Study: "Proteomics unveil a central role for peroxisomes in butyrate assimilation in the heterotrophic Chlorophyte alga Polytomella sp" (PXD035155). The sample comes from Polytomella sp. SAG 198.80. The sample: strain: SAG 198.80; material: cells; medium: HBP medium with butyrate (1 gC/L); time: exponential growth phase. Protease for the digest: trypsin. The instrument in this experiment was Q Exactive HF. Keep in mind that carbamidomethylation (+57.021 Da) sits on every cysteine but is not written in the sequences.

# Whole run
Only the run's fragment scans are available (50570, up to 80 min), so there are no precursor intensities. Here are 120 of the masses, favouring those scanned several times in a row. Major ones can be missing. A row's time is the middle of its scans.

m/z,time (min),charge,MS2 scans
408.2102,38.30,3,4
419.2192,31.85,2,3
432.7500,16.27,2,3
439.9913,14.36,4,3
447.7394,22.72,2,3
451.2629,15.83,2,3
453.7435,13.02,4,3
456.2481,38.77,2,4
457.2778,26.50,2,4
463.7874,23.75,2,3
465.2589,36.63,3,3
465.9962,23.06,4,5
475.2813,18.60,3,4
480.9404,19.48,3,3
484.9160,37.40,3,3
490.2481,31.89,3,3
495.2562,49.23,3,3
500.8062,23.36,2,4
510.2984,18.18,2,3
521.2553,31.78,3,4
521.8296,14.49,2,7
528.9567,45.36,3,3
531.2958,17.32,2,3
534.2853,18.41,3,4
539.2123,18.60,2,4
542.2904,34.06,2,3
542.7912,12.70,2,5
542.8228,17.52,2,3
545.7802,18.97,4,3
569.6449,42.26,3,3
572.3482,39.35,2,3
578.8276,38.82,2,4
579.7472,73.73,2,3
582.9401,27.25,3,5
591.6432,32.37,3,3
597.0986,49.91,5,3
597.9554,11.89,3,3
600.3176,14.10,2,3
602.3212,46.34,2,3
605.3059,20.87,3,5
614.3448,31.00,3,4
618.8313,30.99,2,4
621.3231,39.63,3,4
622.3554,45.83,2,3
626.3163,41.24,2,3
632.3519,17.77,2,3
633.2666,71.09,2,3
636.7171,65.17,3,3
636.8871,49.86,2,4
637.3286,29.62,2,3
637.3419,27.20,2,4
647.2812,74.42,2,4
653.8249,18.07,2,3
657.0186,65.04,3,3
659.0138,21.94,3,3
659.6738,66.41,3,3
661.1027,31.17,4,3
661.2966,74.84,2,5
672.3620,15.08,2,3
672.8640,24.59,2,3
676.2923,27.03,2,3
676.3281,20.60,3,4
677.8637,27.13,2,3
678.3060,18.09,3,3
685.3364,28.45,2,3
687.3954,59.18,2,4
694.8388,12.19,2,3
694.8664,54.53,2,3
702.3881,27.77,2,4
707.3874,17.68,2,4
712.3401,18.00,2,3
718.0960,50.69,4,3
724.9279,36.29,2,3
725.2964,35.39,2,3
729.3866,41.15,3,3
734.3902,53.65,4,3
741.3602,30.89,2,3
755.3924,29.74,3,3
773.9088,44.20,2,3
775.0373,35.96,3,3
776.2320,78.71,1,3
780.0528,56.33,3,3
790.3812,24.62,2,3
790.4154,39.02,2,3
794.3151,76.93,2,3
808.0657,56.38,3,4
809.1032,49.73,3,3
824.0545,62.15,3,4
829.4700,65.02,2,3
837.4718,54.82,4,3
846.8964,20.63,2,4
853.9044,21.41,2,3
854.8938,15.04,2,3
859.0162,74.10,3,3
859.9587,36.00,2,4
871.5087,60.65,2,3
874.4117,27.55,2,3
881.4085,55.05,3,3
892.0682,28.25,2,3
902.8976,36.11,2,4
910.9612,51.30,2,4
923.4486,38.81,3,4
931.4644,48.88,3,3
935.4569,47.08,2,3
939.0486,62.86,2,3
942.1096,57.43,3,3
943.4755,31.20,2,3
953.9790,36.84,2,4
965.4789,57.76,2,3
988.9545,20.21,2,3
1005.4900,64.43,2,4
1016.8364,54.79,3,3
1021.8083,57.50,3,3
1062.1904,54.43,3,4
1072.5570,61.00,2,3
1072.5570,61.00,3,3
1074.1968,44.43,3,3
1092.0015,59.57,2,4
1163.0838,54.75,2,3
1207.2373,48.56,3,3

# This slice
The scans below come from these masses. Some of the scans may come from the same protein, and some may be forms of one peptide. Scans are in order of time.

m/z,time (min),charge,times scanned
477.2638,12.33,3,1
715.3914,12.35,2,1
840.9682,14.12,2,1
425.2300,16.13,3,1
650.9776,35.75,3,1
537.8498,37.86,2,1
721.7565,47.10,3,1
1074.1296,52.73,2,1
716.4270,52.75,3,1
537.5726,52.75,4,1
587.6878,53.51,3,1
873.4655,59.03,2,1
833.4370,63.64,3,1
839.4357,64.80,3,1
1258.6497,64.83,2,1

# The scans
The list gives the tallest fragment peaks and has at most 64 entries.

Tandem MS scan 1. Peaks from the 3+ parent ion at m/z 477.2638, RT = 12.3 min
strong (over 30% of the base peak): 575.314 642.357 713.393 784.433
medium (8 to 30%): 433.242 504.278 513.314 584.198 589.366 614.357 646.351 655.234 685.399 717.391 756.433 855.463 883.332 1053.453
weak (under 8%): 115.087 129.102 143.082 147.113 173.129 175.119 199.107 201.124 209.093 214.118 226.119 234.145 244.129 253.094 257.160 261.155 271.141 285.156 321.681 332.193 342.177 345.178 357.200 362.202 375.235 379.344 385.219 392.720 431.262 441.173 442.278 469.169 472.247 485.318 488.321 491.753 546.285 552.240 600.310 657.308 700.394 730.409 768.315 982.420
Identified fragments: 147.113 y_1 +K | 234.145 y_2 +S | 362.202 y_3 +Q | 433.242 y_4 +A | 504.278 y_5 +A | 575.314 y_6 +A | 646.351 y_7 +A | 717.391 y_8 +A | 442.278 b_4 | 513.314 b_5 +A | 257.160 b_5++ | 642.357 b_6 +E | 321.681 b_6++ | 713.393 b_7 +A | 357.200 b_7++ | 784.433 b_8 +A | 392.720 b_8++ | 855.463 b_9 +A | 129.102 y_1-H2O | 345.178 y_3-NH3 | 244.129 y_5-NH3++ | 485.318 a_5 | 614.357 a_6 | 685.399 a_7 | 756.433 a_8 | 115.087 int AA-CO | 143.082 int AA | 214.118 int AAA | 271.141 int AAQ | 285.156 int AAAA | 342.177 int AAAQ
Peptide: RLTAAEAAAAAAQSK
Confidence in the match: 99%
Protein: Peroxisomal biogenesis factor 11 (PPAR00522_LOCUS13020, A0A7S0YFR0, Polytomella parva)

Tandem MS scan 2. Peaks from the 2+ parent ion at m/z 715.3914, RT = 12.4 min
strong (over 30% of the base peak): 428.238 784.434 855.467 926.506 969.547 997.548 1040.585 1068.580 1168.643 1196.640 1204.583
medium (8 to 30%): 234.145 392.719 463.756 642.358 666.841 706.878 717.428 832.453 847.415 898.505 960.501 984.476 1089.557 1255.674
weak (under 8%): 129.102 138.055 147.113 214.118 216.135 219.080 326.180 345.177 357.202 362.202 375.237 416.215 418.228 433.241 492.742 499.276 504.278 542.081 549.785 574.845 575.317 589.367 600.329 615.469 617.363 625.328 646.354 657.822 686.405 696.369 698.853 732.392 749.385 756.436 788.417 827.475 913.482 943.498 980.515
The same neutral mass as scan 1, at another charge and at about the same time. Recurring here: scan 1's b_9, y_1, y_2, y_3, y_4, y_5, y_6 and y_7.
Identified fragments: 147.113 y_1 +K | 234.145 y_2 +S | 362.202 y_3 +Q | 433.241 y_4 +A | 504.278 y_5 +A | 575.317 y_6 +A | 646.354 y_7 +A | 642.358 b_6 | 357.202 b_7++ +A | 784.434 b_8 +A | 392.719 b_8++ | 855.467 b_9 +A | 428.238 b_9++ | 926.506 b_10 +A | 463.756 b_10++ | 997.548 b_11 +A | 499.276 b_11++ | 1068.580 b_12 +A | 1196.640 b_13 +Q | 129.102 y_1-H2O | 216.135 y_2-H2O | 345.177 y_3-NH3 | 416.215 y_4-NH3 | 1255.674 y_14-H2O | 625.328 b_6-NH3 | 696.369 b_7-NH3 | 980.515 b_11-NH3 | 756.436 a_8 | 827.475 a_9 | 898.505 a_10 | 969.547 a_11 | 1040.585 a_12 | 1168.643 a_13 | 706.878 precursor-NH3++ | 214.118 int AAA
Peptide: RLTAAEAAAAAAQSK
Confidence in the match: 98%
Protein: Peroxisomal biogenesis factor 11 (PPAR00522_LOCUS13020, A0A7S0YFR0, Polytomella parva)

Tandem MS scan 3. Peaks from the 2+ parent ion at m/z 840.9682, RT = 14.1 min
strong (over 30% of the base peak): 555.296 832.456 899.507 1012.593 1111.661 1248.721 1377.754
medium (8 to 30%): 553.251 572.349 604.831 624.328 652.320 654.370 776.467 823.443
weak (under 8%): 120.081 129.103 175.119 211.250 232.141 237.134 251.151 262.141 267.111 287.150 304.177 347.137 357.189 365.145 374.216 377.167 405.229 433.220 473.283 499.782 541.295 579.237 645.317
Identified fragments: nothing assigned
Peptide: none found

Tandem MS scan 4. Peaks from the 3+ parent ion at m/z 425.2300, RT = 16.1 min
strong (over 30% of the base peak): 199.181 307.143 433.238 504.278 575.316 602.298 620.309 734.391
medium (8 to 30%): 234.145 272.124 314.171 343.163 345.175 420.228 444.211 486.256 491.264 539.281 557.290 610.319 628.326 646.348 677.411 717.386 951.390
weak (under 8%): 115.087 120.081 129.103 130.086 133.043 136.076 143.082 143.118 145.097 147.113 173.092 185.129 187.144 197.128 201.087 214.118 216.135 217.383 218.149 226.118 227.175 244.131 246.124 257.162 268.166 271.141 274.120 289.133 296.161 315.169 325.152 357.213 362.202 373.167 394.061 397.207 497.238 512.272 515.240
Against scan 2, the neutral mass is about 156.10 Da lighter. Shared peaks include scan 2's y_1, y_2, y_3, y_4, y_5, y_6 and y_7. Moved by the same mass: scan 2's b_6 to 486.256 (b_5 here), b_8 to 628.326 (b_7 here).
Identified fragments: 147.113 y_1 +K | 234.145 y_2 +S | 362.202 y_3 +Q | 433.238 y_4 +A | 504.278 y_5 +A | 575.316 y_6 +A | 646.348 y_7 +A | 717.386 y_8 +A | 357.213 b_4 | 486.256 b_5 +E | 557.290 b_6 +A | 628.326 b_7 +A | 129.103 y_1-H2O | 130.086 y_1-NH3 | 216.135 y_2-H2O | 345.175 y_3-NH3 | 173.092 y_3-NH3++ | 244.131 y_5-NH3++ | 315.169 y_7-NH3++ | 197.128 b_2-H2O | 268.166 b_3-H2O | 539.281 b_6-H2O | 610.319 b_7-H2O | 187.144 a_2 | 115.087 int AA-CO | 143.082 int AA | 201.087 int AE | 214.118 int AAA | 271.141 int AAQ | 272.124 int AAE | 343.163 int AAEA
Peptide: LTAAEAAAAAAQSK
Confidence in the match: 99%
Protein: Peroxisomal biogenesis factor 11 (PPAR00522_LOCUS13020, A0A7S0YFR0, Polytomella parva)

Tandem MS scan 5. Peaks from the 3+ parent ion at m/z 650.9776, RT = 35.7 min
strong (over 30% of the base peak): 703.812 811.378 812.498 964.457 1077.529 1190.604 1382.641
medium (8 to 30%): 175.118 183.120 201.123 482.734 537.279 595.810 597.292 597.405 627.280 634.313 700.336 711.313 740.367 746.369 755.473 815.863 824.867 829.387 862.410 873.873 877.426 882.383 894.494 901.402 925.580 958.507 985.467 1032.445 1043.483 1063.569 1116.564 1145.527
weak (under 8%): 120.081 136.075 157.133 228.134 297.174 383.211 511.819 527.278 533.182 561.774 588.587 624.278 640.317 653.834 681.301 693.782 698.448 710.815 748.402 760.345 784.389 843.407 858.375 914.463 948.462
Identified fragments: nothing assigned
Peptide: unknown

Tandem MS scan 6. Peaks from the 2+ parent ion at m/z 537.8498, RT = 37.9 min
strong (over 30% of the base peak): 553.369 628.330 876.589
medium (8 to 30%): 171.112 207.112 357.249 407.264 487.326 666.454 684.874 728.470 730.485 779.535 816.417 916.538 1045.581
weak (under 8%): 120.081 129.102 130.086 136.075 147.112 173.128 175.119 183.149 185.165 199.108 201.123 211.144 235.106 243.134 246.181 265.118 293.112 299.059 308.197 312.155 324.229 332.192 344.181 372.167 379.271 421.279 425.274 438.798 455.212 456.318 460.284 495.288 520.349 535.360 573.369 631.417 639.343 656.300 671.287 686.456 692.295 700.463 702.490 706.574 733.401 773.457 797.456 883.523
Identified fragments: 147.112 y_1 +K | 246.181 y_2 +V | 456.318 y_4 +PL | 553.369 y_5 +P | 666.454 y_6 +L | 779.535 y_7 +L | 876.589 y_8 +P | 438.798 y_8++ | 487.326 y_9++ +P | 199.108 b_2 +TP | 129.102 y_1-H2O | 130.086 y_1-NH3 | 171.112 a_2 | 183.149 int PL-CO | 211.144 int PL | 308.197 int PPL | 324.229 int PLL | 407.264 int PPLV | 421.279 int PPLL | 631.417 int PLLPPL
Peptide: TPPLLPPLVK
Confidence in the match: 99%
Protein: 50S ribosomal protein L17 (PPAR00522_LOCUS12976, A0A7S0V9G9, Polytomella parva)

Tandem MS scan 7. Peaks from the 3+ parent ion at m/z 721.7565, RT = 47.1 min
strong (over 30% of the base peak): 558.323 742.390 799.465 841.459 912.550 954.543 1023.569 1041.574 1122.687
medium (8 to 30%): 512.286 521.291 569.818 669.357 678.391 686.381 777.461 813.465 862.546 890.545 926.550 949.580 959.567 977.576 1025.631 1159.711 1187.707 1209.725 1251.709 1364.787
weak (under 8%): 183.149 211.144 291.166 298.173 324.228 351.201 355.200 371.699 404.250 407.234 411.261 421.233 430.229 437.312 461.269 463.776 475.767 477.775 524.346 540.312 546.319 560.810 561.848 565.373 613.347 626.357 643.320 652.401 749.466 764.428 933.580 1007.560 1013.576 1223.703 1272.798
Identified fragments: 291.166 y_3 +SGK | 404.250 y_4 +L | 461.269 y_5 +G | 558.323 y_6 +P | 686.381 y_7 +Q | 799.465 y_8 +L | 912.550 y_9 +L | 1025.631 y_10 +L | 1122.687 y_11 +P | 561.848 y_11++ | 1209.725 y_12 +S | 613.347 b_5 | 742.390 b_6 +E | 371.699 b_6++ | 841.459 b_7 +V | 421.233 b_7++ | 954.543 b_8 +I | 477.775 b_8++ | 1041.574 b_9 +S | 521.291 b_9++ | 569.818 b_10++ +P | 1251.709 b_11 +L | 626.357 b_11++ | 1364.787 b_12 +L | 540.312 y_6-H2O | 669.357 y_7-NH3 | 298.173 b_5-H2O++ | 678.391 b_6-CH4SO | 777.461 b_7-CH4SO | 890.545 b_8-CH4SO | 977.576 b_9-CH4SO | 1023.569 b_9-H2O | 512.286 b_9-H2O++ | 560.810 b_10-H2O++ | 1187.707 b_11-CH4SO | 813.465 a_7 | 926.550 a_8 | 1013.576 a_9 | 183.149 int PL-CO | 211.144 int PL | 324.228 int PLL | 355.200 int PGLS | 411.261 int ISPL | 437.312 int PLLL | 565.373 int PLLLQ
Peptide: VM[+15.9949]RPLEVISPLLLQPGLSGK
Confidence in the match: 99%
Protein: Peroxisomal biogenesis factor 11 (PPAR00522_LOCUS13020, A0A7S0YFR0, Polytomella parva)

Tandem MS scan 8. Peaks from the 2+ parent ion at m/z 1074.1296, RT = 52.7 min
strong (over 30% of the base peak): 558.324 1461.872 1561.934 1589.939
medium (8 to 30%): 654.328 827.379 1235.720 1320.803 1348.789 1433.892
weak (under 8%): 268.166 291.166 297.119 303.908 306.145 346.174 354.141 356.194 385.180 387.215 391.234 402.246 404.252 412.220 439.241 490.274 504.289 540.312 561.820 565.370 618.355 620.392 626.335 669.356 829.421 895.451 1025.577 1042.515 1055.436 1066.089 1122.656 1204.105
Relative to scan 7, the neutral mass is about 16.00 Da lighter. Shared peaks include that scan's y_3, y_4 and y_6. Moved by the same mass, divided by the ion's charge: scan 7's b_9 to 1025.577, b_10++ to 561.820, b_11 to 1235.720, b_11++ to 618.355, b_12 to 1348.789.
Identified fragments: 291.166 y_3 +SGK | 404.252 y_4 +L | 558.324 y_6 +PG | 387.215 b_3 +VMR | 1025.577 b_9 | 1122.656 b_10 +P | 561.820 b_10++ | 1235.720 b_11 +L | 618.355 b_11++ | 1348.789 b_12 +L | 1461.872 b_13 +L | 1589.939 b_14 +Q | 540.312 y_6-H2O | 669.356 y_7-NH3 | 1320.803 a_12 | 1433.892 a_13 | 268.166 int PGL | 412.220 int PGLSG | 565.370 int PLLLQ
Peptide: VMRPLEVISPLLLQPGLSGK
Confidence in the match: 90%
Protein: Peroxisomal biogenesis factor 11 (PPAR00522_LOCUS13020, A0A7S0YFR0, Polytomella parva)

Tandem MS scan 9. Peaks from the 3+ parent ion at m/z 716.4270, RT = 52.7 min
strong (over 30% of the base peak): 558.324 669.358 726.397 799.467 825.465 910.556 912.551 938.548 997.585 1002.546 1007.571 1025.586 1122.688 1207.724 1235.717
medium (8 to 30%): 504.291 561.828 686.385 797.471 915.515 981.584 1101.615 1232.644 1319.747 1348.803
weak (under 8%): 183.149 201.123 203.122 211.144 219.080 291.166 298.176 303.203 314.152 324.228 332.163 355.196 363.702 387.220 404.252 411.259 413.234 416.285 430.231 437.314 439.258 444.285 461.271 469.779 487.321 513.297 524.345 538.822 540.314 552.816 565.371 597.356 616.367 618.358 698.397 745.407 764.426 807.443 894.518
The same neutral mass as scan 8, at another charge and at about the same time. Shared peaks include that scan's b_3, b_9, b_11, b_11++, b_12, y_3, y_4 and y_6.
Identified fragments: 291.166 y_3 +SGK | 404.252 y_4 +L | 461.271 y_5 +G | 558.324 y_6 +P | 686.385 y_7 +Q | 799.467 y_8 +L | 912.551 y_9 +L | 1122.688 y_11 +PL | 387.220 b_3 +VMR | 597.356 b_5 +PL | 726.397 b_6 +E | 363.702 b_6++ | 825.465 b_7 +V | 413.234 b_7++ | 938.548 b_8 +I | 469.779 b_8++ | 1025.586 b_9 +S | 513.297 b_9++ | 1235.717 b_11 +PL | 618.358 b_11++ | 1348.803 b_12 +L | 540.314 y_6-H2O | 669.358 y_7-NH3 | 1007.571 b_9-H2O | 504.291 b_9-H2O++ | 552.816 b_10-H2O++ | 203.122 a_2 | 698.397 a_6 | 797.471 a_7 | 910.556 a_8 | 997.585 a_9 | 1207.724 a_11 | 183.149 int PL-CO | 201.123 int IS | 211.144 int PL | 298.176 int ISP | 324.228 int PLL | 355.196 int PGLS | 411.259 int ISPL | 437.314 int PLLL | 439.258 int PLEV | 565.371 int PLLLQ
Peptide: VMRPLEVISPLLLQPGLSGK
Confidence in the match: 99%
Protein: Peroxisomal biogenesis factor 11 (PPAR00522_LOCUS13020, A0A7S0YFR0, Polytomella parva)

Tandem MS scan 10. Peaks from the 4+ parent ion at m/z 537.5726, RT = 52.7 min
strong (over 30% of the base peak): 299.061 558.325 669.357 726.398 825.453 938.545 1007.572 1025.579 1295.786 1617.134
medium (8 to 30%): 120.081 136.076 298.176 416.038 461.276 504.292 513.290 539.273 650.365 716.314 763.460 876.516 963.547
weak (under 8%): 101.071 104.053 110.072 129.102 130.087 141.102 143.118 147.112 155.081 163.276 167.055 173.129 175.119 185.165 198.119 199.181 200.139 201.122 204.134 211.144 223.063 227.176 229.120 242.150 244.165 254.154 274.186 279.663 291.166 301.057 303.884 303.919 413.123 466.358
Same neutral mass as scan 9, in a different charge state and at about the same time. Recurring here: that scan's b_6, b_7, b_8, b_9, b_9++, y_3, y_5 and y_6.
Identified fragments: 147.112 y_1 +K | 204.134 y_2 +G | 291.166 y_3 +S | 461.276 y_5 +GL | 558.325 y_6 +P | 279.663 y_6++ | 726.398 b_6 | 825.453 b_7 +V | 938.545 b_8 +I | 1025.579 b_9 +S | 513.290 b_9++ | 129.102 y_1-H2O | 130.087 y_1-NH3 | 669.357 y_7-NH3 | 1007.572 b_9-H2O | 504.292 b_9-H2O++ | 963.547 b_18-H2O++ | 155.081 int PG | 173.129 int IS-CO | 199.181 int LL-CO | 201.122 int IS | 211.144 int PL | 227.176 int LL | 242.150 int LQ | 298.176 int ISP | 101.071 immonium Q | 104.053 immonium M
Peptide: VMRPLEVISPLLLQPGLSGK
Confidence in the match: 90%
Protein: Peroxisomal biogenesis factor 11 (PPAR00522_LOCUS13020, A0A7S0YFR0, Polytomella parva)

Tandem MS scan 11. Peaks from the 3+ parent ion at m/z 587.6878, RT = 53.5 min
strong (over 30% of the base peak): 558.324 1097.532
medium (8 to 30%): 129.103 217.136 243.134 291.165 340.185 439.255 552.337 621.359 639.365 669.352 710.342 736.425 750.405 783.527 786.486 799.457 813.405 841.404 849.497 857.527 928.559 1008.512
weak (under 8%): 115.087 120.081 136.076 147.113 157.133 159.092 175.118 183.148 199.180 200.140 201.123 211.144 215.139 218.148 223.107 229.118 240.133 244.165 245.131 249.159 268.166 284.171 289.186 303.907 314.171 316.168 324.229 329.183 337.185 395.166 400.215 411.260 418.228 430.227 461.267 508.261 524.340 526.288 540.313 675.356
Compared with scan 8, this peptide measures about 386.20 Da lighter. Recurring here: scan 8's y_3 and y_6. Moved by the same mass: that scan's b_9 to 639.365 (b_6 here), b_11 to 849.497 (b_8 here).
Identified fragments: 147.113 y_1 +K | 291.165 y_3 +SG | 461.267 y_5 +GL | 558.324 y_6 +P | 799.457 y_8 +LQ | 211.144 b_2 +PL | 340.185 b_3 +E | 439.255 b_4 +V | 552.337 b_5 +I | 639.365 b_6 +S | 736.425 b_7 +P | 849.497 b_8 +L | 129.103 y_1-H2O | 540.313 y_6-H2O | 669.352 y_7-NH3 | 621.359 b_6-H2O | 183.148 a_2 | 411.260 a_4 | 524.340 a_5 | 201.123 int IS | 215.139 int LE-CO | 229.118 int EV | 243.134 int LE | 268.166 int PGL | 324.229 int PLL
Peptide: PLEVISPLLLQPGLSGK
Confidence in the match: 99%
Protein: Peroxisomal biogenesis factor 11 (PPAR00522_LOCUS13020, A0A7S0YFR0, Polytomella parva)

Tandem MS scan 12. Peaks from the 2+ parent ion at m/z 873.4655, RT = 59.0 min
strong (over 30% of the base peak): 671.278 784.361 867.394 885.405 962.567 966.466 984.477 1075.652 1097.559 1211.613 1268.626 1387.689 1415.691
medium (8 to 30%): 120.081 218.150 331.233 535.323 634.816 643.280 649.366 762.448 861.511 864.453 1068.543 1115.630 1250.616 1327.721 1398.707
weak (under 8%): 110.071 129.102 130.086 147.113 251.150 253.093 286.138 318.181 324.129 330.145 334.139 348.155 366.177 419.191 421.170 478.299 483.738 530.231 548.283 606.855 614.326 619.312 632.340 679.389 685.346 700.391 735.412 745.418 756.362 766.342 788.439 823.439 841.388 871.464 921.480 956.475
Identified fragments: 147.113 y_1 +K | 218.150 y_2 +A | 331.233 y_3 +L | 478.299 y_4 +F | 535.323 y_5 +G | 649.366 y_6 +N | 762.448 y_7 +L | 861.511 y_8 +V | 962.567 y_9 +T | 1075.652 y_10 +L | 606.855 y_11++ +H | 348.155 b_3 +[+42.0106]-ASF | 419.191 b_4 +A | 671.278 b_6 +DH | 784.361 b_7 +L | 885.405 b_8 +T | 984.477 b_9 +V | 1097.559 b_10 +L | 1211.613 b_11 +N | 1268.626 b_12 +G | 634.816 b_12++ | 1415.691 b_13 +F | 129.102 y_1-H2O | 130.086 y_1-NH3 | 632.340 y_6-NH3 | 745.418 y_7-NH3 | 330.145 b_3-H2O | 867.394 b_8-H2O | 966.466 b_9-H2O | 483.738 b_9-H2O++ | 1250.616 b_12-H2O | 643.280 a_6 | 756.362 a_7 | 1387.689 a_13 | 864.453 precursor-H2O++ | 251.150 int HL | 253.093 int DH | 318.181 int GFL | 324.129 int ADH | 334.139 int FAD | 366.177 int DHL | 421.170 int SFAD | 110.071 immonium H | 120.081 immonium F
Peptide: [+42.0106]-ASFADHLTVLNGFLAK
Confidence in the match: 99%
Protein: Peroxisomal biogenesis factor 11 (PPAR00522_LOCUS13020, A0A7S0YFR0, Polytomella parva)

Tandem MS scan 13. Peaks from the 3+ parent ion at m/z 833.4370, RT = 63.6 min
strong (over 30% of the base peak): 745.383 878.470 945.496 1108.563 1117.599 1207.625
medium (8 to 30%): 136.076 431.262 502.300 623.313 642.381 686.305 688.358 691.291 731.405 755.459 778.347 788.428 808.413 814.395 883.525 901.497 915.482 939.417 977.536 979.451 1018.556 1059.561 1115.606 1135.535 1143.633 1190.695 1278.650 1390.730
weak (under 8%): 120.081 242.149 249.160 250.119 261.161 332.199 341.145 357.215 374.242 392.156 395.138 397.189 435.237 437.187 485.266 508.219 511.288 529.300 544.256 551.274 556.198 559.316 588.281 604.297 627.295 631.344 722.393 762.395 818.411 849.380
Identified fragments: 374.242 y_3 +NIK | 431.262 y_4 +G | 502.300 y_5 +A | 631.344 y_6 +E | 688.358 y_7 +G | 745.383 y_8 +G | 945.496 y_10 +IS | 1108.563 y_11 +Y | 357.215 b_3 +DKL | 529.300 b_5 +TA | 642.381 b_6 +L | 755.459 b_7 +I | 883.525 b_8 +Q | 559.316 b_10++ +YA | 1390.730 b_12 +CL | 485.266 y_5-NH3 | 814.395 y_9-H2O | 511.288 b_5-H2O | 242.149 int IQ | 395.138 int YAC | 437.187 int CLY | 508.219 int YACL | 136.076 immonium Y
Peptide: DKLTALIQYACLYISGGEAGNIK
Confidence in the match: 99%
Protein: Peroxisomal biogenesis factor 11 (PPAR00522_LOCUS13020, A0A7S0YFR0, Polytomella parva)

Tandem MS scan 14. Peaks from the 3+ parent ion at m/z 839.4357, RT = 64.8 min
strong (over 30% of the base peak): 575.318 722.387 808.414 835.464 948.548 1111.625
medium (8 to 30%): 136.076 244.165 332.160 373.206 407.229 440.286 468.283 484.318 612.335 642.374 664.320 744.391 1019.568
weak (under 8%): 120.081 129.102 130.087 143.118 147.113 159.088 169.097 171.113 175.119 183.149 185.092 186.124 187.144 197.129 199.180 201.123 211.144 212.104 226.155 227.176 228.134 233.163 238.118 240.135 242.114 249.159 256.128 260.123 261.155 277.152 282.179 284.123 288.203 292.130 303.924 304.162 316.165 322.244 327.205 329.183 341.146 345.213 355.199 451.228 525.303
Identified fragments: 147.113 y_1 +K | 244.165 y_2 +P | 407.229 y_3 +Y | 575.318 y_5 +PA | 722.387 y_6 +F | 835.464 y_7 +L | 948.548 y_8 +L | 1111.625 y_9 +Y | 808.414 y_13++ | 260.123 b_3 +TTG | 373.206 b_4 +L | 642.374 b_7 +LGV | 129.102 y_1-H2O | 130.087 y_1-NH3 | 226.155 y_2-H2O | 185.092 b_2-H2O | 242.114 b_3-H2O | 355.199 b_4-H2O | 468.283 b_5-H2O | 525.303 b_6-H2O | 345.213 a_4 | 143.118 int GL-CO | 169.097 int PA | 171.113 int GL | 199.180 int LL-CO | 201.123 int VT | 227.176 int LL | 316.165 int FPA | 329.183 int GVTA | 332.160 int PAY | 120.081 immonium F | 136.076 immonium Y
Peptide: TTGLLGVTASVMNCYLLFPAYPK
Confidence in the match: 99%
Protein: Peroxisomal biogenesis factor 11 (PPAR00522_LOCUS13020, A0A7S0YFR0, Polytomella parva)

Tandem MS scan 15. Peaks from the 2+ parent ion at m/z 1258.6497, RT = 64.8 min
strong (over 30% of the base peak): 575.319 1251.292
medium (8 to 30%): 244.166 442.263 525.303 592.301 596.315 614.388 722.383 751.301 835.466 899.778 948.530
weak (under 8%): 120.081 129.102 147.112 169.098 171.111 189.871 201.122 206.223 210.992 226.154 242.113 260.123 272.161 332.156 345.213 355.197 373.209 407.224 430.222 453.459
The same neutral mass as scan 14, in a different charge state and at about the same time. Recurring here: that scan's b_3, b_4, y_1, y_2, y_3, y_5, y_6 and y_7.
Identified fragments: 147.112 y_1 +K | 244.166 y_2 +P | 407.224 y_3 +Y | 575.319 y_5 +PA | 722.383 y_6 +F | 835.466 y_7 +L | 260.123 b_3 +TTG | 373.209 b_4 +L | 129.102 y_1-H2O | 226.154 y_2-H2O | 242.113 b_3-H2O | 355.197 b_4-H2O | 525.303 b_6-H2O | 345.213 a_4 | 169.098 int PA | 171.111 int GL | 201.122 int VT | 272.161 int TGL | 120.081 immonium F
Peptide: TTGLLGVTASVMNCYLLFPAYPK
Confidence in the match: 90%
Protein: Peroxisomal biogenesis factor 11 (PPAR00522_LOCUS13020, A0A7S0YFR0, Polytomella parva)

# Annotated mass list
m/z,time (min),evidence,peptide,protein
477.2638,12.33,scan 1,RLTAAEAAAAAAQSK,Peroxisomal biogenesis factor 11 (A0A7S0YFR0)
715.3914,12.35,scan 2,RLTAAEAAAAAAQSK,Peroxisomal biogenesis factor 11 (A0A7S0YFR0)
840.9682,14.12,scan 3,no label,-
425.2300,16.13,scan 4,LTAAEAAAAAAQSK,Peroxisomal biogenesis factor 11 (A0A7S0YFR0)
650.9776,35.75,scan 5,no label,-
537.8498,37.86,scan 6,TPPLLPPLVK,50S ribosomal protein L17 (A0A7S0V9G9)
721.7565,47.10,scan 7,VM[+15.9949]RPLEVISPLLLQPGLSGK,Peroxisomal biogenesis factor 11 (A0A7S0YFR0)
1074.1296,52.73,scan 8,VMRPLEVISPLLLQPGLSGK,Peroxisomal biogenesis factor 11 (A0A7S0YFR0)
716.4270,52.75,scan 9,VMRPLEVISPLLLQPGLSGK,Peroxisomal biogenesis factor 11 (A0A7S0YFR0)
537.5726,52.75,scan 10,VMRPLEVISPLLLQPGLSGK,Peroxisomal biogenesis factor 11 (A0A7S0YFR0)
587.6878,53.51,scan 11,PLEVISPLLLQPGLSGK,Peroxisomal biogenesis factor 11 (A0A7S0YFR0)
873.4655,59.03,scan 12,[+42.0106]-ASFADHLTVLNGFLAK,Peroxisomal biogenesis factor 11 (A0A7S0YFR0)
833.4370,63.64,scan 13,DKLTALIQYACLYISGGEAGNIK,Peroxisomal biogenesis factor 11 (A0A7S0YFR0)
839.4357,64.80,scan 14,TTGLLGVTASVMNCYLLFPAYPK,Peroxisomal biogenesis factor 11 (A0A7S0YFR0)
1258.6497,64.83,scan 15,TTGLLGVTASVMNCYLLFPAYPK,Peroxisomal biogenesis factor 11 (A0A7S0YFR0)

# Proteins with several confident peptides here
- Scans 1, 2, 4, 7, 8, 9, 10, 11, 12, 13, 14 and 15: 7 peptides of Peroxisomal biogenesis factor 11 (PPAR00522_LOCUS13020, A0A7S0YFR0, Polytomella parva). These scans cover residues 2-17, 22-44, 59-78, 172-186 and 217-239 of its 243 residues.